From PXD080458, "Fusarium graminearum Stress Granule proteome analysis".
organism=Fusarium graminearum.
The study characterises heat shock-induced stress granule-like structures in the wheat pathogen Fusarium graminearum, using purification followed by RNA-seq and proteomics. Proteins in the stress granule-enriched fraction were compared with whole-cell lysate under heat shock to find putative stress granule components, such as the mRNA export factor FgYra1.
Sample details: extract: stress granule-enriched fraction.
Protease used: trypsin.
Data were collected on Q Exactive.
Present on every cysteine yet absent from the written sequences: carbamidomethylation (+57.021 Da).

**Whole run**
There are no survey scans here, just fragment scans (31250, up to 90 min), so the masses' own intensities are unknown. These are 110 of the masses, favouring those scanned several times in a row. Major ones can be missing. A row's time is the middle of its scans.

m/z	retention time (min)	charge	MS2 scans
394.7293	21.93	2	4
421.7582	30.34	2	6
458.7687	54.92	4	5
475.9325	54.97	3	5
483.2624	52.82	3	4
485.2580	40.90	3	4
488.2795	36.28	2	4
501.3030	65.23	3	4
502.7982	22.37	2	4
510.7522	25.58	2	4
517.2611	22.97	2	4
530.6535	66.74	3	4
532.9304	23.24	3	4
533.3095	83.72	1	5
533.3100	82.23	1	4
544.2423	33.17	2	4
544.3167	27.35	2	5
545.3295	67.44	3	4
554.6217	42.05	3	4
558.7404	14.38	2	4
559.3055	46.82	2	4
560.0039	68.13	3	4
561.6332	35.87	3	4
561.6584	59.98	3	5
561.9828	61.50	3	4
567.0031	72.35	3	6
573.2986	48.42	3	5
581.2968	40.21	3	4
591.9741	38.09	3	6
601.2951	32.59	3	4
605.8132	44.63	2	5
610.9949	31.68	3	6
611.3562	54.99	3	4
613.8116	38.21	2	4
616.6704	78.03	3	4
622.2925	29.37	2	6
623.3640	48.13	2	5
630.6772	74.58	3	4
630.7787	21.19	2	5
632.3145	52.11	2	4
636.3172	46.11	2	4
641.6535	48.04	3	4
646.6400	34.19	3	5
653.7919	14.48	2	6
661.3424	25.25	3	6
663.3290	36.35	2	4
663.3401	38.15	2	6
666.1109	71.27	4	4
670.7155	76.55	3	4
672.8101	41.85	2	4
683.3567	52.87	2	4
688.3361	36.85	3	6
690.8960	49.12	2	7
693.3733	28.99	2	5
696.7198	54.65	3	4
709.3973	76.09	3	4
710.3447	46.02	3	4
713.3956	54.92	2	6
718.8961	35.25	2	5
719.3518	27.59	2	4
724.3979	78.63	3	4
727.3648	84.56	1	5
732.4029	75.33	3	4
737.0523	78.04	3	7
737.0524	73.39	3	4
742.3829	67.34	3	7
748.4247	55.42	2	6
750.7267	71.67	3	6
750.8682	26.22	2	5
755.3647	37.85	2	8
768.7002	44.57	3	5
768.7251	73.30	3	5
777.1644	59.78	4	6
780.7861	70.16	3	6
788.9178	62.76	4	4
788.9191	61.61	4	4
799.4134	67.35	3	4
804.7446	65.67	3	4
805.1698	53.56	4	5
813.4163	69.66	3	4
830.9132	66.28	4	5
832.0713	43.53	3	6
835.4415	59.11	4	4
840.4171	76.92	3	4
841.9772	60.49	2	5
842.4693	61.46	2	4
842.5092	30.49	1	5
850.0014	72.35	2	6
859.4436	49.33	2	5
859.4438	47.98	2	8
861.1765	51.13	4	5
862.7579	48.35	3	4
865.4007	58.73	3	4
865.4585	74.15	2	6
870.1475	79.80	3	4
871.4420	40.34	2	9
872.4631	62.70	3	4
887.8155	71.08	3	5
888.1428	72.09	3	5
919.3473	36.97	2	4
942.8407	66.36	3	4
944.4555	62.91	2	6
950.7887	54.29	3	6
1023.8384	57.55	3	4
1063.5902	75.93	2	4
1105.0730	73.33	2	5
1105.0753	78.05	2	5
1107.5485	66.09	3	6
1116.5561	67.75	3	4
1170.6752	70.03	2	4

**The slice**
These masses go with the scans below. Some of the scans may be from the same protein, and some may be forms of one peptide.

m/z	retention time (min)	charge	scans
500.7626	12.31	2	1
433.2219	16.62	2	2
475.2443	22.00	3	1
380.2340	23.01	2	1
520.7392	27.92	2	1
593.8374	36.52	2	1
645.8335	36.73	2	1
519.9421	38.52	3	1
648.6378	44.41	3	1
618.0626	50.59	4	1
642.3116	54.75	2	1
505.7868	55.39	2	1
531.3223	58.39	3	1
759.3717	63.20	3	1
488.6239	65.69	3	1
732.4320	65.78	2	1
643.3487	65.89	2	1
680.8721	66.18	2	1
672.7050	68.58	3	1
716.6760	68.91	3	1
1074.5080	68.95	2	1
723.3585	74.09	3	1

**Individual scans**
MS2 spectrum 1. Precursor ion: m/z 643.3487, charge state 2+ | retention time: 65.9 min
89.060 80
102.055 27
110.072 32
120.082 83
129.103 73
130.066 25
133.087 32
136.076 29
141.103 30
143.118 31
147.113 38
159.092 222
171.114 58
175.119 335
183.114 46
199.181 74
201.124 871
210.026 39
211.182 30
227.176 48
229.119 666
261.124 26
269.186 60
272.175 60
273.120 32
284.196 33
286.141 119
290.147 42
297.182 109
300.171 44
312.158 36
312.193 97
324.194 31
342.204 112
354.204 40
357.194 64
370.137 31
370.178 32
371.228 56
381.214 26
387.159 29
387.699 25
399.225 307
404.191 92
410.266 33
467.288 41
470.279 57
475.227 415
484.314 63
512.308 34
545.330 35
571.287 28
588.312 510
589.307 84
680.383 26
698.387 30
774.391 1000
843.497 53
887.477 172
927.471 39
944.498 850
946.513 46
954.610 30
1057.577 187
Likeliest peptide: DLLGLWLANDR - firm, 99%
Peak annotations:
  175.119 y1+
  290.147 y2+
  404.191 y3+
  475.227 y4+
  588.312 y5+
  774.391 y6+
  387.699 y6++
  887.477 y7+
  944.498 y8+
  1057.577 y9+
  229.119 b2+
  342.204 b3+
  399.225 b4+
  512.308 b5+
  698.387 b6+
  273.120 y2-NH3+
  387.159 y3-NH3+
  571.287 y5-NH3+
  927.471 y8-NH3+
  324.194 b3-H2O+
  381.214 b4-H2O+
  680.383 b6-H2O+
  201.124 a2+
  371.228 a4+
  484.314 a5+
  143.118 internal LG-CO
  171.114 internal LG
  199.181 internal LL-CO
  227.176 internal LL
  272.175 internal LW-CO
  284.196 internal LLG
  300.171 internal LW
  357.194 internal GLW
  470.279 internal LGLW
  159.092 immonium W

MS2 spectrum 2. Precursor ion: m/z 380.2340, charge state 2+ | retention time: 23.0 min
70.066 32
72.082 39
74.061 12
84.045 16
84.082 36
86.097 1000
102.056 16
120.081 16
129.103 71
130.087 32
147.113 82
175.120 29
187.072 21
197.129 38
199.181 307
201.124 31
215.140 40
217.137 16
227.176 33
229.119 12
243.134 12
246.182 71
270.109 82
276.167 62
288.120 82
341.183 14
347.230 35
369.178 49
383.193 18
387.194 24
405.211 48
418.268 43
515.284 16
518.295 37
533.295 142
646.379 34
Likeliest peptide: LIDATVK - firm, 99%
Peak annotations:
  147.113 y1+
  246.182 y2+
  347.230 y3+
  418.268 y4+
  533.295 y5+
  646.379 y6+
  227.176 b2+
  129.103 y1-H2O+
  130.087 y1-NH3+
  201.124 y4-NH3++
  515.284 y5-H2O+
  199.181 a2+
  187.072 internal DA
  229.119 internal ID
  270.109 internal DAT-H2O
  288.120 internal DAT
  72.082 immonium V
  74.061 immonium T
  84.082 immonium K-NH3
  86.097 immonium L/I

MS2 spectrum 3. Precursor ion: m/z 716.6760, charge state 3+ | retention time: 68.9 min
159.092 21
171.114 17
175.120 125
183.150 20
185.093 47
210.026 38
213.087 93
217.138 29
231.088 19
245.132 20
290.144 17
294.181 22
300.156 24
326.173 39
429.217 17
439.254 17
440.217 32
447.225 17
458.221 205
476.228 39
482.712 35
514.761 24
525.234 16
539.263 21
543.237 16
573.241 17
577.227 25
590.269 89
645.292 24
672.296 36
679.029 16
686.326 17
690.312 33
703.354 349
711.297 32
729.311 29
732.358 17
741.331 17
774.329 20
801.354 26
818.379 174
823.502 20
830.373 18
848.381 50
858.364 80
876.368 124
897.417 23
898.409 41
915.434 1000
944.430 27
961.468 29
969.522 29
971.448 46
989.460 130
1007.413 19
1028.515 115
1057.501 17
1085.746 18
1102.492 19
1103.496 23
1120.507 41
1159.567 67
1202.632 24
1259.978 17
Likeliest peptide: LGEAGDEGFLMLPDLNWDR - firm, 99%
Peak annotations:
  175.120 y1+
  290.144 y2+
  476.228 y3+
  590.269 y4+
  703.354 y5+
  818.379 y6+
  915.434 y7+
  458.221 y7++
  1028.515 y8+
  514.761 y8++
  1159.567 y9+
  171.114 b2+
  300.156 b3+
  543.237 b6+
  672.296 b7+
  729.311 b8+
  876.368 b9+
  989.460 b10+
  1120.507 b11+
  573.241 y4-NH3+
  686.326 y5-NH3+
  801.354 y6-NH3+
  897.417 y7-H2O+
  898.409 y7-NH3+
  525.234 b6-H2O+
  711.297 b8-H2O+
  858.364 b9-H2O+
  971.448 b10-H2O+
  1102.492 b11-H2O+
  848.381 a9+
  961.468 a10+
  185.093 internal PD-CO
  213.087 internal PD
  217.138 internal LM-CO
  245.132 internal LM
  326.173 internal LPD
  439.254 internal LPDL
  440.217 internal PDLN
  447.225 internal EGFL
  159.092 immonium W
  1103.496 b11-H2O+ isotope

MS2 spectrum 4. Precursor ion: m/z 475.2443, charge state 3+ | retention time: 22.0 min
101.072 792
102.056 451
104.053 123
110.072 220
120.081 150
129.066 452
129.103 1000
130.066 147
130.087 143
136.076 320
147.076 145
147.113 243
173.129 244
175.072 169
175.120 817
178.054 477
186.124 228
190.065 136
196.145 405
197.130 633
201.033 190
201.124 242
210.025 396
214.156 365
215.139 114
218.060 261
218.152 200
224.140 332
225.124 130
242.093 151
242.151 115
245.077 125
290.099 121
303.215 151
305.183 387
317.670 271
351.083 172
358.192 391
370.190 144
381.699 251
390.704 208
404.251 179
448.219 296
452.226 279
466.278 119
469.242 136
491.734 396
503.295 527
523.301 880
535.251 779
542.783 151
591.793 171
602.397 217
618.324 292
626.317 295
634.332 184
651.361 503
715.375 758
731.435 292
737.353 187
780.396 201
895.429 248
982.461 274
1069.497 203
Likeliest peptide: QLLSSDEQGYKR - firm, 99%
Peak annotations:
  175.120 y1+
  303.215 y2+
  466.278 y3+
  523.301 y4+
  651.361 y5+
  780.396 y6+
  390.704 y6++
  895.429 y7+
  448.219 y7++
  982.461 y8+
  491.734 y8++
  1069.497 y9+
  535.251 y9++
  591.793 y10++
  242.151 b2+
  634.332 y5-NH3+
  317.670 y5-NH3++
  381.699 y6-H2O++
  224.140 b2-H2O+
  225.124 b2-NH3+
  626.317 b6-H2O+
  101.072 a1+
  214.156 a2+
  469.242 precursor-H2O+++
  147.076 internal SS-CO
  173.129 internal LS-CO
  175.072 internal SS
  201.124 internal LS
  245.077 internal DE
  290.099 internal SSD
  102.056 immonium E
  136.076 immonium Y

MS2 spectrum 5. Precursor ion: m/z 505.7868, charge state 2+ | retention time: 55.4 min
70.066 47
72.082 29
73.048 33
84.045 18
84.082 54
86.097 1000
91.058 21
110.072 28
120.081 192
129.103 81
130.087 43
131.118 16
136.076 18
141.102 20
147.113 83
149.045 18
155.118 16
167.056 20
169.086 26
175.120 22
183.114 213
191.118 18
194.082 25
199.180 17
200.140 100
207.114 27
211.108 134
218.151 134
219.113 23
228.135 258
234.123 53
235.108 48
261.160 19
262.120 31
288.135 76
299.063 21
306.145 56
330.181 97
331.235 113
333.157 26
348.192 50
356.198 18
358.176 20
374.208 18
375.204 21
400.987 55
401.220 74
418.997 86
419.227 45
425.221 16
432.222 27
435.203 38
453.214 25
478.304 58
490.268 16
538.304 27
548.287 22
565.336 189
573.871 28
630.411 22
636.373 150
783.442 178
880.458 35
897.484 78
Likeliest peptide: LNFASFLAK - firm, 99%
Peak annotations:
  147.113 y1+
  218.151 y2+
  331.235 y3+
  478.304 y4+
  565.336 y5+
  636.373 y6+
  783.442 y7+
  897.484 y8+
  228.135 b2+
  375.204 b3+
  129.103 y1-H2O+
  130.087 y1-NH3+
  880.458 y8-NH3+
  211.108 b2-NH3+
  358.176 b3-NH3+
  200.140 a2+
  191.118 internal FA-CO
  207.114 internal SF-CO
  219.113 internal FA
  234.123 internal NF-CO
  235.108 internal SF
  261.160 internal FL
  262.120 internal NF
  288.135 internal FAS-H2O
  306.145 internal FAS
  330.181 internal SFL-H2O
  333.157 internal NFA
  348.192 internal SFL
  419.227 internal ASFL
  453.214 internal FASF
  84.082 immonium K-NH3
  86.097 immonium L/I
  120.081 immonium F

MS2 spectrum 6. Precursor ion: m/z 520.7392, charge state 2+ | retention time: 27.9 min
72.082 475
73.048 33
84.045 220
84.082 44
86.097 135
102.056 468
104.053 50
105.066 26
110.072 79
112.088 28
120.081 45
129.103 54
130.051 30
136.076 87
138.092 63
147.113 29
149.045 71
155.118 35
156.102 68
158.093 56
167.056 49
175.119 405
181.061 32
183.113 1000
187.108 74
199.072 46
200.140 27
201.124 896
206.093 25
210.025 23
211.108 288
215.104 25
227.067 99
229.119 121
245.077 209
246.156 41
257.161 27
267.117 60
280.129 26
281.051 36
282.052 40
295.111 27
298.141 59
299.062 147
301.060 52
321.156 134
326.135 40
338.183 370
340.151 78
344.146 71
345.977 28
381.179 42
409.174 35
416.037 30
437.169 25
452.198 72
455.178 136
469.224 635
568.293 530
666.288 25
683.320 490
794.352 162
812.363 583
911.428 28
Likeliest peptide: EVEDVMYR - firm, 99%
Peak annotations:
  175.119 y1+
  338.183 y2+
  469.224 y3+
  568.293 y4+
  683.320 y5+
  812.363 y6+
  911.428 y7+
  229.119 b2+
  158.093 y1-NH3+
  321.156 y2-NH3+
  452.198 y3-NH3+
  666.288 y5-NH3+
  794.352 y6-H2O+
  211.108 b2-H2O+
  340.151 b3-H2O+
  455.178 b4-H2O+
  102.056 a1+
  201.124 a2+
  187.108 internal DV-CO
  215.104 internal DV
  227.067 internal ED-H2O
  245.077 internal ED
  267.117 internal MY-CO
  295.111 internal MY
  326.135 internal VED-H2O
  344.146 internal VED
  72.082 immonium V
  84.045 immonium E-H2O
  104.053 immonium M
  112.088 immonium R-NH3
  136.076 immonium Y

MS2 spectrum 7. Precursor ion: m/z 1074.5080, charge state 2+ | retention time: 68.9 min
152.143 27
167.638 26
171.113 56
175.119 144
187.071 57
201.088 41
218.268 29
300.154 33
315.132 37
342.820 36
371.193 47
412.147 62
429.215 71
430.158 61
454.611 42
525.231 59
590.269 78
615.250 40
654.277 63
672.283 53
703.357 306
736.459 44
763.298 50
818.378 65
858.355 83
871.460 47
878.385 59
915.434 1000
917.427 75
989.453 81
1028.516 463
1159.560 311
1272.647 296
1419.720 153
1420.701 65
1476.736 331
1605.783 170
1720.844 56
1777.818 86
Same neutral mass as scan 3, in a different charge state and at about the same time. Recurring here: that scan's b10+, y1+, y4+, y5+, y6+, y7+, y8+ and y9+.
Likeliest peptide: LGEAGDEGFLMLPDLNWDR - firm, 99%
Peak annotations:
  175.119 y1+
  590.269 y4+
  703.357 y5+
  818.378 y6+
  915.434 y7+
  1028.516 y8+
  1159.560 y9+
  1272.647 y10+
  1419.720 y11+
  1476.736 y12+
  1605.783 y13+
  1777.818 y15+
  171.113 b2+
  300.154 b3+
  371.193 b4+
  672.283 b7+
  989.453 b10+
  525.231 b6-H2O+
  654.277 b7-H2O+
  858.355 b9-H2O+
  187.071 internal GE
  201.088 internal EA
  315.132 internal GEAG

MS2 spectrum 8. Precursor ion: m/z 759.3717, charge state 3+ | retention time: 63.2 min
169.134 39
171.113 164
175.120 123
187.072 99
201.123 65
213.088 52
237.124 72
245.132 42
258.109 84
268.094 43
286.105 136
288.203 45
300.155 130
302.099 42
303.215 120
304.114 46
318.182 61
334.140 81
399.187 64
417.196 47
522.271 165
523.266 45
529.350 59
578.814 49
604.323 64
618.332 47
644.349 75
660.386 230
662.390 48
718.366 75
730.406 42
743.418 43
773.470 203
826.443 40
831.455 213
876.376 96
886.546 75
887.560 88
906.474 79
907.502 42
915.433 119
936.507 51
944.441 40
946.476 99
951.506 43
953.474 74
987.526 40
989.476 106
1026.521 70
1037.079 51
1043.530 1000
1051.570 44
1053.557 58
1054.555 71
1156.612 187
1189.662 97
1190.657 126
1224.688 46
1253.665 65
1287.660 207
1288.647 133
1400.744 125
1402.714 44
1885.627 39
Compared with scan 3, this peptide measures about 128.09 Da heavier. Recurring here: scan 3's b2+, b3+, b9+ and b10+. Moved by the same mass: scan 3's y1+ to 303.215 (y2+ here), y3+ to 604.323 (y4+ here), y4+ to 718.366 (y5+ here), y5+ to 831.455 (y6+ here), y6+ to 946.476 (y7+ here).
Likeliest peptide: LGEAGDEGFLMLPDLNWDRK - firm, 99%
Peak annotations:
  303.215 y2+
  604.323 y4+
  718.366 y5+
  831.455 y6+
  946.476 y7+
  1043.530 y8+
  522.271 y8++
  1156.612 y9+
  578.814 y9++
  1287.660 y10+
  1400.744 y11+
  953.474 y16++
  171.113 b2+
  300.155 b3+
  876.376 b9+
  989.476 b10+
  187.072 internal GE
  213.088 internal PD
  245.132 internal LM
  258.109 internal GEA
  302.099 internal GDE
  318.182 internal GFL
  334.140 internal EGF

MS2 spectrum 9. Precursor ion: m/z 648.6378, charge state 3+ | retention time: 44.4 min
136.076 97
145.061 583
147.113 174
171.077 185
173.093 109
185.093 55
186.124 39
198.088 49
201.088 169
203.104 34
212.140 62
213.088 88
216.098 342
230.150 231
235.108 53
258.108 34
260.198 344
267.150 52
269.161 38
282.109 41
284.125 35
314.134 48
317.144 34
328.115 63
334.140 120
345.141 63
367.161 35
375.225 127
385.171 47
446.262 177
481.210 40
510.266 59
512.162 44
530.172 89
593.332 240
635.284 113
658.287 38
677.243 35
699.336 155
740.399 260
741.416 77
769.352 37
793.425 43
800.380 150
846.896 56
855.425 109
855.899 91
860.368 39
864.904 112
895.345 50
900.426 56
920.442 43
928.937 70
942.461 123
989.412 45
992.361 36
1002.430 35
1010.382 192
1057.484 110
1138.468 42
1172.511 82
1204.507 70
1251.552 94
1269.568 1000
Likeliest peptide: SGAETTKPDDSDFFADLK - good, 90%
Peak annotations:
  147.113 y1+
  260.198 y2+
  375.225 y3+
  446.262 y4+
  593.332 y5+
  740.399 y6+
  855.425 y7+
  942.461 y8+
  1057.484 y9+
  1172.511 y10+
  1269.568 y11+
  635.284 y11++
  699.336 y12++
  800.380 y14++
  864.904 y15++
  900.426 y16++
  928.937 y17++
  145.061 b2+
  216.098 b3+
  345.141 b4+
  1002.430 b10+
  1204.507 b12+
  1251.552 y11-H2O+
  855.899 y15-H2O++
  198.088 b3-H2O+
  317.144 a4+
  173.093 internal AE-CO
  185.093 internal PD-CO
  201.088 internal AE
  203.104 internal TT
  212.140 internal TK-H2O
  213.088 internal PD
  230.150 internal TK
  258.108 internal GAE
  328.115 internal PDD
  334.140 internal FAD
  481.210 internal DFFA
  530.172 internal PDDSD
  677.243 internal PDDSDF

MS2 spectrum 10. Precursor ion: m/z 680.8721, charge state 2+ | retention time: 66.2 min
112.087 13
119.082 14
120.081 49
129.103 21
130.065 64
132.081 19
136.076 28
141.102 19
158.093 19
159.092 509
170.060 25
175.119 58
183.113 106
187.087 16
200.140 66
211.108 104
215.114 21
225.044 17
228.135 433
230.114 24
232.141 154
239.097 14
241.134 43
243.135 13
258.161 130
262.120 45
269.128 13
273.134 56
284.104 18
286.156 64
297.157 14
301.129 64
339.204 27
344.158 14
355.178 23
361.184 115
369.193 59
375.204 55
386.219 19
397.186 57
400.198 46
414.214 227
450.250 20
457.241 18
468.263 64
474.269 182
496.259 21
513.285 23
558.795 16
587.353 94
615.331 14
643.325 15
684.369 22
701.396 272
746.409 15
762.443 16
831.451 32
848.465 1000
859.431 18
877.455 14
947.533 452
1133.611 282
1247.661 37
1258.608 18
Likeliest peptide: LNWVFNIIEGR - firm, 99%
Peak annotations:
  175.119 y1+
  232.141 y2+
  361.184 y3+
  474.269 y4+
  587.353 y5+
  701.396 y6+
  848.465 y7+
  947.533 y8+
  1133.611 y9+
  1247.661 y10+
  228.135 b2+
  414.214 b3+
  513.285 b4+
  158.093 y1-NH3+
  215.114 y2-NH3+
  344.158 y3-NH3+
  457.241 y4-NH3+
  684.369 y6-NH3+
  558.795 y9-NH3++
  615.331 y10-H2O++
  211.108 b2-NH3+
  397.186 b3-NH3+
  496.259 b4-NH3+
  643.325 b5-NH3+
  200.140 a2+
  386.219 a3+
  243.135 internal IE
  258.161 internal WV-CO
  262.120 internal FN
  273.134 internal NW-CO
  286.156 internal WV
  301.129 internal NW
  375.204 internal FNI
  400.198 internal NWV
  112.087 immonium R-NH3
  120.081 immonium F
  159.092 immonium W

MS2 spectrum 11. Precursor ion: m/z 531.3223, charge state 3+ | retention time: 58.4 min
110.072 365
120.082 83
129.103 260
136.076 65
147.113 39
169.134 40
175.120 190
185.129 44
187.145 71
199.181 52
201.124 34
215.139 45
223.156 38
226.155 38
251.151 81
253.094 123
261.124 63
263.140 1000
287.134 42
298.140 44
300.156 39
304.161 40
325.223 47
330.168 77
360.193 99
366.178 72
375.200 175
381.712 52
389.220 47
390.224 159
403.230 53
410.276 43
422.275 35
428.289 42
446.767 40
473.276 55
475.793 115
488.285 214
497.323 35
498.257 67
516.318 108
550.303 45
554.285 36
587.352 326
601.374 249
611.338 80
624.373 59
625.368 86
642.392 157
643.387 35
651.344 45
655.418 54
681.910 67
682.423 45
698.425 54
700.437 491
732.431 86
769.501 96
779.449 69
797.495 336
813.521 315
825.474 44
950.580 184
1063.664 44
Likeliest peptide: KTLDALHLLALVER - firm, 99%
Peak annotations:
  175.120 y1+
  304.161 y2+
  403.230 y3+
  516.318 y4+
  587.352 y5+
  700.437 y6+
  813.521 y7+
  950.580 y8+
  475.793 y8++
  1063.664 y9+
  625.368 y11++
  681.910 y12++
  732.431 y13++
  779.449 b7+
  390.224 b7++
  446.767 b8++
  287.134 y2-NH3+
  682.423 y6-H2O+
  325.223 b3-H2O+
  624.373 b6-H2O+
  381.712 b7-NH3++
  185.129 internal AL
  187.145 internal TL-CO
  215.139 internal TL
  223.156 internal LH-CO
  251.151 internal LH
  300.156 internal LDA
  330.168 internal TLD
  110.072 immonium H

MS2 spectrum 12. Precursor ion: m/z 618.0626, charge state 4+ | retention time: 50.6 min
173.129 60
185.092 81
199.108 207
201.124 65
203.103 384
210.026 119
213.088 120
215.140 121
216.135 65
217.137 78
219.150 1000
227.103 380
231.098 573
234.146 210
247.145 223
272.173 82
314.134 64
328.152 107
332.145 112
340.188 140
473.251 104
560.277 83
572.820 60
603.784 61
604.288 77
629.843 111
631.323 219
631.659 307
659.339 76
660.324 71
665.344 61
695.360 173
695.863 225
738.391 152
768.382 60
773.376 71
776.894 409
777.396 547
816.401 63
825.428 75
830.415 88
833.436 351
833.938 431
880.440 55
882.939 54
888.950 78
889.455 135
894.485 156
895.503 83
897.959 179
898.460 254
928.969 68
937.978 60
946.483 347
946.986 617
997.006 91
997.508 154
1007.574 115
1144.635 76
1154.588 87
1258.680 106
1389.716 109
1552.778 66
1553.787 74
Likeliest peptide: FVTETPEIYMNHIRPYMLSK - firm, 99%
Peak annotations:
  234.146 y2+
  738.391 y6+
  894.485 y7+
  1007.574 y8+
  1144.635 y9+
  572.820 y9++
  1258.680 y10+
  629.843 y10++
  1389.716 y11+
  695.360 y11++
  1552.778 y12+
  776.894 y12++
  833.436 y13++
  897.959 y14++
  946.483 y15++
  631.323 y15+++
  997.006 y16++
  247.145 b2+
  216.135 y2-H2O+
  768.382 y12-NH3++
  888.950 y14-H2O++
  937.978 y15-NH3++
  560.277 b5-H2O+
  219.150 a2+
  173.129 internal VT-CO
  199.108 internal TP
  201.124 internal VT
  203.103 internal TE-CO
  213.088 internal TE-H2O
  227.103 internal PE
  231.098 internal TE
  314.134 internal TET-H2O
  328.152 internal ETP
  332.145 internal TET
  340.188 internal PEI
  631.659 y15+++ isotope
  695.863 y11++ isotope
  777.396 y12++ isotope
  833.938 y13++ isotope
  889.455 y14-H2O++ isotope
  898.460 y14++ isotope
  946.986 y15++ isotope
  997.508 y16++ isotope
  1553.787 y12+ isotope

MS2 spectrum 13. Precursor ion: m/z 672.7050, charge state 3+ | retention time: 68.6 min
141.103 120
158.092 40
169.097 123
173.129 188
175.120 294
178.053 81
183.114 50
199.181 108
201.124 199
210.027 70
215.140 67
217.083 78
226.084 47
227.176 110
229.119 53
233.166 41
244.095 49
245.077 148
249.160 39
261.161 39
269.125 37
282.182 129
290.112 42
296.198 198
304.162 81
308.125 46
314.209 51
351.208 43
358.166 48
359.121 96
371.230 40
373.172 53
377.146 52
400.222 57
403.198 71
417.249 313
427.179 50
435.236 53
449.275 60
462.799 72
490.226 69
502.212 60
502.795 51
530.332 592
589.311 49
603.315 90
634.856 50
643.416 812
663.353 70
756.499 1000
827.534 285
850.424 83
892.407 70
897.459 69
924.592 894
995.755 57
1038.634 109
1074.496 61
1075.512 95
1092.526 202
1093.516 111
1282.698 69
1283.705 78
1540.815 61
Likeliest peptide: ISLYGSIDENPALLILER - firm, 99%
Peak annotations:
  175.120 y1+
  304.162 y2+
  417.249 y3+
  530.332 y4+
  643.416 y5+
  756.499 y6+
  827.534 y7+
  924.592 y8+
  462.799 y8++
  1038.634 y9+
  1282.698 y11+
  201.124 b2+
  314.209 b3+
  1092.526 b10+
  158.092 y1-NH3+
  400.222 y3-NH3+
  183.114 b2-H2O+
  296.198 b3-H2O+
  603.315 b6-H2O+
  173.129 a2+
  141.103 internal PA-CO
  169.097 internal PA
  199.181 internal LL-CO
  217.083 internal DE-CO
  226.084 internal EN-H2O
  227.176 internal LL
  229.119 internal ID
  244.095 internal EN
  245.077 internal DE
  282.182 internal PAL
  290.112 internal YGS-H2O
  308.125 internal YGS
  359.121 internal DEN
  373.172 internal GSID
  1283.705 y11+ isotope

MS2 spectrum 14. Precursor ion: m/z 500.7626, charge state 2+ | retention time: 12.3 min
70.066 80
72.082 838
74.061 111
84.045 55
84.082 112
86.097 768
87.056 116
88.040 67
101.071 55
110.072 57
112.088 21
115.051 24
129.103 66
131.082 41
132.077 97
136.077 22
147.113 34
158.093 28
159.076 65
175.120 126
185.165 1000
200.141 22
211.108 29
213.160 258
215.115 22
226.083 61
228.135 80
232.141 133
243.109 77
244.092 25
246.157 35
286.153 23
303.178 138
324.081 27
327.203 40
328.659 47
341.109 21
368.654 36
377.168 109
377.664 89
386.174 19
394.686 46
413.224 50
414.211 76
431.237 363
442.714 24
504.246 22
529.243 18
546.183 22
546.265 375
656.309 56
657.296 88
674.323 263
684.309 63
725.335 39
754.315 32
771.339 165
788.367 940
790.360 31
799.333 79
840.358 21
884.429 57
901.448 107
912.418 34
Likeliest peptide: VLNQDQAGR - firm, 99%
Peak annotations:
  175.120 y1+
  232.141 y2+
  303.178 y3+
  431.237 y4+
  546.265 y5+
  674.323 y6+
  788.367 y7+
  394.686 y7++
  901.448 y8+
  213.160 b2+
  327.203 b3+
  158.093 y1-NH3+
  215.115 y2-NH3+
  286.153 y3-NH3+
  413.224 y4-H2O+
  414.211 y4-NH3+
  529.243 y5-NH3+
  656.309 y6-H2O+
  657.296 y6-NH3+
  328.659 y6-H2O++
  771.339 y7-NH3+
  386.174 y7-NH3++
  884.429 y8-NH3+
  442.714 y8-NH3++
  185.165 a2+
  200.141 internal LN-CO
  228.135 internal LN
  243.109 internal NQ
  244.092 internal QD
  72.082 immonium V
  84.045 immonium Q-NH3
  86.097 immonium L/I
  87.056 immonium N
  88.040 immonium D
  101.071 immonium Q
  112.088 immonium R-NH3

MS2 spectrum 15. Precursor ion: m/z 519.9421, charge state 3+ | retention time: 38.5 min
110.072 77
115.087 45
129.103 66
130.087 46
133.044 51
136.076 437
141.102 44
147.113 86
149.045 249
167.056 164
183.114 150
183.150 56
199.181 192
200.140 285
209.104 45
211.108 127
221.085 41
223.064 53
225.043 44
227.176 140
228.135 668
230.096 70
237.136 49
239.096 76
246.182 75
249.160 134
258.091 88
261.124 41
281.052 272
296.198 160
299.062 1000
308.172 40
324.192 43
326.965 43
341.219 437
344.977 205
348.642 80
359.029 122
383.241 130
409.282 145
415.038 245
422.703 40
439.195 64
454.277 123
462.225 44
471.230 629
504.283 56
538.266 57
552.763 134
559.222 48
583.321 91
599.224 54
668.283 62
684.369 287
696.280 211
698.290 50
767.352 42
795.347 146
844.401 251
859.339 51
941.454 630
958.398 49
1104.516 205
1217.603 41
Likeliest peptide: INLIYPCTEAHVK - firm, 99%
Peak annotations:
  147.113 y1+
  246.182 y2+
  383.241 y3+
  454.277 y4+
  583.321 y5+
  684.369 y6+
  844.401 y7+
  422.703 y7++
  941.454 y8+
  471.230 y8++
  1104.516 y9+
  552.763 y9++
  1217.603 y10+
  228.135 b2+
  341.219 b3+
  129.103 y1-H2O+
  130.087 y1-NH3+
  462.225 y8-H2O++
  211.108 b2-NH3+
  324.192 b3-NH3+
  200.140 a2+
  199.181 internal LI-CO
  209.104 internal AH
  227.176 internal LI
  230.096 internal PC-CO
  237.136 internal HV
  258.091 internal PC
  261.124 internal YP
  308.172 internal AHV
  439.195 internal TEAH
  504.283 internal NLIY
  559.222 internal PCTEA
  696.280 internal PCTEAH
  110.072 immonium H
  133.044 immonium C(cam)
  136.076 immonium Y

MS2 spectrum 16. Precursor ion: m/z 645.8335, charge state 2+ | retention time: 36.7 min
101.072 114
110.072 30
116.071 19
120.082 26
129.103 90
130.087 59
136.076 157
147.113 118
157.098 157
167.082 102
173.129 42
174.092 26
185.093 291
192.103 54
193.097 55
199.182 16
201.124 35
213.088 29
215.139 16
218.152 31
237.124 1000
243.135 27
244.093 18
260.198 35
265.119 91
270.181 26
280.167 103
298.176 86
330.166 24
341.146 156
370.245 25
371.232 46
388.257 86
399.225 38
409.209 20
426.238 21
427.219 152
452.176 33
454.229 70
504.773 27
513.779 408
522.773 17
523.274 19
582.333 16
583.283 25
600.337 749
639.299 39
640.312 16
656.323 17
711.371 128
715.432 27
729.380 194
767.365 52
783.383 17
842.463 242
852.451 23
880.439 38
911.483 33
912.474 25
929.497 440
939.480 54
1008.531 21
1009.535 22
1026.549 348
Likeliest peptide: TYPSIEPDQLK - firm, 99%
Peak annotations:
  147.113 y1+
  260.198 y2+
  388.257 y3+
  600.337 y5+
  729.380 y6+
  842.463 y7+
  929.497 y8+
  1026.549 y9+
  513.779 y9++
  265.119 b2+
  129.103 y1-H2O+
  130.087 y1-NH3+
  370.245 y3-H2O+
  371.232 y3-NH3+
  582.333 y5-H2O+
  711.371 y6-H2O+
  911.483 y8-H2O+
  912.474 y8-NH3+
  1008.531 y9-H2O+
  504.773 y9-H2O++
  237.124 a2+
  157.098 internal PS-CO
  167.082 internal PS-H2O
  173.129 internal SI-CO
  185.093 internal PS
  201.124 internal SI
  213.088 internal PD
  215.139 internal IE-CO
  243.135 internal IE
  244.093 internal DQ
  280.167 internal PSI-H2O
  298.176 internal PSI
  330.166 internal SIE
  341.146 internal PDQ
  427.219 internal PSIE
  454.229 internal PDQL
  639.299 internal PSIEPD
  101.072 immonium Q
  136.076 immonium Y
  1009.535 y9-H2O+ isotope

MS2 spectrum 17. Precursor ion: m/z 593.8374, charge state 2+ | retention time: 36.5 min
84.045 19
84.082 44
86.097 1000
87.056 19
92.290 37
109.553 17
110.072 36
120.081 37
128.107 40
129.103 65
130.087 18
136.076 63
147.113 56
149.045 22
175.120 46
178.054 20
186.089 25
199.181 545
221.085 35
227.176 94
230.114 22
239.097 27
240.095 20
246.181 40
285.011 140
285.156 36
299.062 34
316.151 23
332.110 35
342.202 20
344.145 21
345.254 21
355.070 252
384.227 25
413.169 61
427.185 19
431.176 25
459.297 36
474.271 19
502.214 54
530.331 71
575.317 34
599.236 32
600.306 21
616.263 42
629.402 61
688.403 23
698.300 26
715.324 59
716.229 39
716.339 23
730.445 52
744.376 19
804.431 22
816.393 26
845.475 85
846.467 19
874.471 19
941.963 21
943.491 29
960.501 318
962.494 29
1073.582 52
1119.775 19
Likeliest peptide: IIDDTVANVVK - firm, 99%
Peak annotations:
  147.113 y1+
  246.181 y2+
  345.254 y3+
  459.297 y4+
  530.331 y5+
  629.402 y6+
  730.445 y7+
  845.475 y8+
  960.501 y9+
  1073.582 y10+
  227.176 b2+
  342.202 b3+
  129.103 y1-H2O+
  130.087 y1-NH3+
  943.491 y9-NH3+
  199.181 a2+
  186.089 internal AN
  285.156 internal VAN
  316.151 internal DTV
  332.110 internal DDT
  344.145 internal IDD
  384.227 internal VANV
  431.176 internal DDTV
  84.082 immonium K-NH3
  86.097 immonium L/I
  87.056 immonium N

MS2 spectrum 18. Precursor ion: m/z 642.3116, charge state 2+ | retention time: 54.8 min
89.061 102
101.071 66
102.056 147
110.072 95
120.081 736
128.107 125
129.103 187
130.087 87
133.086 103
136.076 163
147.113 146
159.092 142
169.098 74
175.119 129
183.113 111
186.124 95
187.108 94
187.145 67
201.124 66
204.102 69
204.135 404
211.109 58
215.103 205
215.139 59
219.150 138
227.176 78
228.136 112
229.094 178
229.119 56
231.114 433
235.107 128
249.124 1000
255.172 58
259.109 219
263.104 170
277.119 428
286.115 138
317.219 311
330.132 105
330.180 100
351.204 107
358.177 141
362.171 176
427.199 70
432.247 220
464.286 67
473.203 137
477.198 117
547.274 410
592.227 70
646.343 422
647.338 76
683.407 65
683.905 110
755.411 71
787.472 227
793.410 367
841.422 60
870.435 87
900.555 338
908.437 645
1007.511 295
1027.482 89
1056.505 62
Likeliest peptide: EFVDFVDDLGK - firm, 99%
Peak annotations:
  147.113 y1+
  204.135 y2+
  317.219 y3+
  432.247 y4+
  547.274 y5+
  646.343 y6+
  793.410 y7+
  908.437 y8+
  1007.511 y9+
  277.119 b2+
  129.103 y1-H2O+
  130.087 y1-NH3+
  186.124 y2-H2O+
  187.108 y2-NH3+
  259.109 b2-H2O+
  358.177 b3-H2O+
  473.203 b4-H2O+
  102.056 a1+
  249.124 a2+
  201.124 internal DL-CO
  215.103 internal VD
  229.119 internal DL
  235.107 internal DF-CO
  263.104 internal DF
  330.132 internal VDD
  362.171 internal FVD
  477.198 internal DFVD
  120.081 immonium F

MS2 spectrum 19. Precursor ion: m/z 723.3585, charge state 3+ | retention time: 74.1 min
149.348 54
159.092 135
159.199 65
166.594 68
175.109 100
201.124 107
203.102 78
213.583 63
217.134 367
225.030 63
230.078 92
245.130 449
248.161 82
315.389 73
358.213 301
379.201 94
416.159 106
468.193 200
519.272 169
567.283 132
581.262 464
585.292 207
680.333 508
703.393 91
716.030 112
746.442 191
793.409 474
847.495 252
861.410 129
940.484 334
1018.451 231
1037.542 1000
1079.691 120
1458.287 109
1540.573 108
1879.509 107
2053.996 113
Likeliest peptide: TTEGTLWNDLPFLVSDMTK - firm, 99%
Peak annotations:
  248.161 y2+
  379.201 y3+
  581.262 y5+
  680.333 y6+
  793.409 y7+
  940.484 y8+
  1037.542 y9+
  519.272 y9++
  203.102 b2+
  1018.451 b9+
  585.292 b6-H2O+
  175.109 a2+
  217.134 internal PF-CO
  230.078 internal ND
  245.130 internal PF
  358.213 internal LPF
  416.159 internal WND
  159.092 immonium W

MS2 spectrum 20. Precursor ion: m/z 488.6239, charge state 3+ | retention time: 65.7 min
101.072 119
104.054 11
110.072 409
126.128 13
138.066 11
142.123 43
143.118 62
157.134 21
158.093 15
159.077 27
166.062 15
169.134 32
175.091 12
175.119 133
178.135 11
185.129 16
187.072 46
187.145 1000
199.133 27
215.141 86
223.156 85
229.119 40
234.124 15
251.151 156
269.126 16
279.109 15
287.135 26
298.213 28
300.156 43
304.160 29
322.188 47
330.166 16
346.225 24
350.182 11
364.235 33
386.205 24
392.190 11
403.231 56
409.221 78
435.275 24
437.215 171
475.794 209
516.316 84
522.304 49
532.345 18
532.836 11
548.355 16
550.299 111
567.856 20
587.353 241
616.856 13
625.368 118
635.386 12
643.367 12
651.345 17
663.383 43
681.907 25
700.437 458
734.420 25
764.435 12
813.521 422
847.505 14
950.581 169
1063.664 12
Compared with scan 11, this peptide measures about 128.10 Da lighter. Recurring here: scan 11's y5+, y6+, y7+, y8+, y8++, y9+, y11++ and y12++. Moved by the same mass: scan 11's b7+ to 651.345 (b6+ here).
Likeliest peptide: TLDALHLLALVER - firm, 99%
Peak annotations:
  175.119 y1+
  304.160 y2+
  403.231 y3+
  516.316 y4+
  587.353 y5+
  700.437 y6+
  813.521 y7+
  950.581 y8+
  475.794 y8++
  1063.664 y9+
  567.856 y10++
  625.368 y11++
  681.907 y12++
  215.141 b2+
  330.166 b3+
  651.345 b6+
  764.435 b7+
  158.093 y1-NH3+
  287.135 y2-NH3+
  386.205 y3-NH3+
  616.856 y11-NH3++
  187.145 a2+
  157.134 internal AL-CO
  159.077 internal DA-CO
  185.129 internal AL
  187.072 internal DA
  223.156 internal LH-CO
  229.119 internal LD
  251.151 internal LH
  298.213 internal LLA
  300.156 internal LDA
  322.188 internal ALH
  364.235 internal LHL
  435.275 internal ALHL
  437.215 internal DALH
  110.072 immonium H

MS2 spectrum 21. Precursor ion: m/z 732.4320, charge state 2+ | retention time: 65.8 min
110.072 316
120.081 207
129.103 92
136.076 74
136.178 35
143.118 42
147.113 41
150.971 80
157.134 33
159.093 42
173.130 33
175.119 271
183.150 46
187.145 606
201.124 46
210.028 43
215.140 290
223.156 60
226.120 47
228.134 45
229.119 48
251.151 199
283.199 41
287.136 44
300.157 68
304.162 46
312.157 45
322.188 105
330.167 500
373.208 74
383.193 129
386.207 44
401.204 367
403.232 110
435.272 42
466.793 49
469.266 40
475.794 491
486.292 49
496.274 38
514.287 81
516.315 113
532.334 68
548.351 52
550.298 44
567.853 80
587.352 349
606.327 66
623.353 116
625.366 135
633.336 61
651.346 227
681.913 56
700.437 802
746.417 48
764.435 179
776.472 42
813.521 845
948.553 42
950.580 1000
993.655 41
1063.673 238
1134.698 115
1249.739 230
The same neutral mass as scan 20, at another charge and at about the same time. Recurring here: scan 20's y6+, y7+, y8+, y8++, y9+, y10++, y11++ and y12++.
Likeliest peptide: TLDALHLLALVER - firm, 99%
Peak annotations:
  175.119 y1+
  304.162 y2+
  403.232 y3+
  516.315 y4+
  587.352 y5+
  700.437 y6+
  813.521 y7+
  950.580 y8+
  475.794 y8++
  1063.673 y9+
  532.334 y9++
  1134.698 y10+
  567.853 y10++
  1249.739 y11+
  625.366 y11++
  681.913 y12++
  215.140 b2+
  330.167 b3+
  401.204 b4+
  514.287 b5+
  651.346 b6+
  764.435 b7+
  948.553 b9+
  287.136 y2-NH3+
  386.207 y3-NH3+
  466.793 y8-H2O++
  312.157 b3-H2O+
  383.193 b4-H2O+
  496.274 b5-H2O+
  633.336 b6-H2O+
  746.417 b7-H2O+
  187.145 a2+
  373.208 a4+
  486.292 a5+
  623.353 a6+
  201.124 internal LD-CO
  223.156 internal LH-CO
  229.119 internal LD
  251.151 internal LH
  300.157 internal LDA
  322.188 internal ALH
  435.272 internal ALHL
  110.072 immonium H

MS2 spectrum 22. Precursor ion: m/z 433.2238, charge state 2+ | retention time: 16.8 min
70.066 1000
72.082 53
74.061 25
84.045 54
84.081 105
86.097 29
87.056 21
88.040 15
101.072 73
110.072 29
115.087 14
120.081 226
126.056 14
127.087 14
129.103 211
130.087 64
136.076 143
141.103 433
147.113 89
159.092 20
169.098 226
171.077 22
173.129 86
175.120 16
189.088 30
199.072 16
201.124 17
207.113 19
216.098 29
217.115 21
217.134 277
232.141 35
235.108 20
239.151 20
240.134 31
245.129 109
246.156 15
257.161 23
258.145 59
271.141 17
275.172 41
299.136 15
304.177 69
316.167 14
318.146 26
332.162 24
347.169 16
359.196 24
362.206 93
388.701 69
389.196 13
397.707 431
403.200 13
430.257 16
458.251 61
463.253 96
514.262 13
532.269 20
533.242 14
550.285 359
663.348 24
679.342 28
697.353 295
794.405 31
Likeliest peptide: APFSTSQK - firm, 99%
Peak annotations:
  147.113 y1+
  275.172 y2+
  362.206 y3+
  463.253 y4+
  550.285 y5+
  697.353 y6+
  794.405 y7+
  397.707 y7++
  169.098 b2+
  316.167 b3+
  403.200 b4+
  129.103 y1-H2O+
  130.087 y1-NH3+
  257.161 y2-H2O+
  258.145 y2-NH3+
  532.269 y5-H2O+
  679.342 y6-H2O+
  388.701 y7-H2O++
  389.196 y7-NH3++
  141.103 a2+
  171.077 internal ST-H2O
  189.088 internal ST
  207.113 internal FS-CO
  216.098 internal SQ
  217.134 internal PF-CO
  235.108 internal FS
  245.129 internal PF
  332.162 internal PFS
  70.066 immonium P
  74.061 immonium T
  84.045 immonium Q-NH3
  84.081 immonium K-NH3
  101.072 immonium Q
  120.081 immonium F

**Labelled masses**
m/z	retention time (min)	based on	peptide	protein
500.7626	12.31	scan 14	VLNQDQAGR	M7GpppX diphosphatase (A0A2H3FDG9)
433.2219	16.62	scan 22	APFSTSQK	M7GpppX diphosphatase (A0A2H3FDG9)
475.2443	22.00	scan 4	QLLSSDEQGYKR	Thiaminase-2/PQQC domain-containing protein (A0A2H3GPZ5)
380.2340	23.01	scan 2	LIDATVK	M7GpppX diphosphatase (A0A2H3FDG9)
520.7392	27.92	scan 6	EVEDVMYR	M7GpppX diphosphatase (A0A2H3FDG9)
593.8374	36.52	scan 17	IIDDTVANVVK	Thiaminase-2/PQQC domain-containing protein (A0A2H3GPZ5)
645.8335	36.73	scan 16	TYPSIEPDQLK	M7GpppX diphosphatase (A0A2H3FDG9)
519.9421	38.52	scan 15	INLIYPCTEAHVK	M7GpppX diphosphatase (A0A2H3FDG9)
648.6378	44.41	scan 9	SGAETTKPDDSDFFADLK	M7GpppX diphosphatase (A0A2H3FDG9)
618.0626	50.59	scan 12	FVTETPEIYMNHIRPYMLSK	M7GpppX diphosphatase (A0A2H3FDG9)
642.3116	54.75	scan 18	EFVDFVDDLGK	Thiaminase-2/PQQC domain-containing protein (A0A2H3GPZ5)
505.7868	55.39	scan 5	LNFASFLAK	Chromosome 3, complete genome (I1RLF0)
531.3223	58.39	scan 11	KTLDALHLLALVER	M7GpppX diphosphatase (A0A2H3FDG9)
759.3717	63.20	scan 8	LGEAGDEGFLMLPDLNWDRK	M7GpppX diphosphatase (A0A2H3FDG9)
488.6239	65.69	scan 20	TLDALHLLALVER	M7GpppX diphosphatase (A0A2H3FDG9)
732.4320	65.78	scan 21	TLDALHLLALVER	M7GpppX diphosphatase (A0A2H3FDG9)
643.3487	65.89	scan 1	DLLGLWLANDR	Thiaminase-2/PQQC domain-containing protein (A0A2H3GPZ5)
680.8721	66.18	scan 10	LNWVFNIIEGR	M7GpppX diphosphatase (A0A2H3FDG9)
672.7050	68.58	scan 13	ISLYGSIDENPALLILER	M7GpppX diphosphatase (A0A2H3FDG9)
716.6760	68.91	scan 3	LGEAGDEGFLMLPDLNWDR	M7GpppX diphosphatase (A0A2H3FDG9)
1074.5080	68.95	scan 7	LGEAGDEGFLMLPDLNWDR	M7GpppX diphosphatase (A0A2H3FDG9)
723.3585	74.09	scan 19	TTEGTLWNDLPFLVSDMTK	Chromosome 3, complete genome (I1RLF0)

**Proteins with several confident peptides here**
- Scans 1, 4, 17 and 18: 4 peptides of Thiaminase-2/PQQC domain-containing protein (FUG_LOCUS18706, A0A2H3GPZ5, Gibberella zeae). These scans cover residues 8-19, 37-47 and 201-222 of its 254 residues.
- Scans 2, 3, 6, 7, 8, 9, 10, 11, 12, 13, 14, 15, 16, 20, 21 and 22: 14 peptides of M7GpppX diphosphatase (FUG_LOCUS350186, A0A2H3FDG9, Gibberella zeae). These scans cover residues 20-28, 30-55, 83-113, 122-141, 147-157, 159-166, 169-201 and 225-242 of its 328 residues.
- Scans 5 and 19: 2 peptides of Chromosome 3, complete genome (FG04746.1, I1RLF0, Gibberella zeae). These scans cover residues 126-144 and 159-167 of its 351 residues.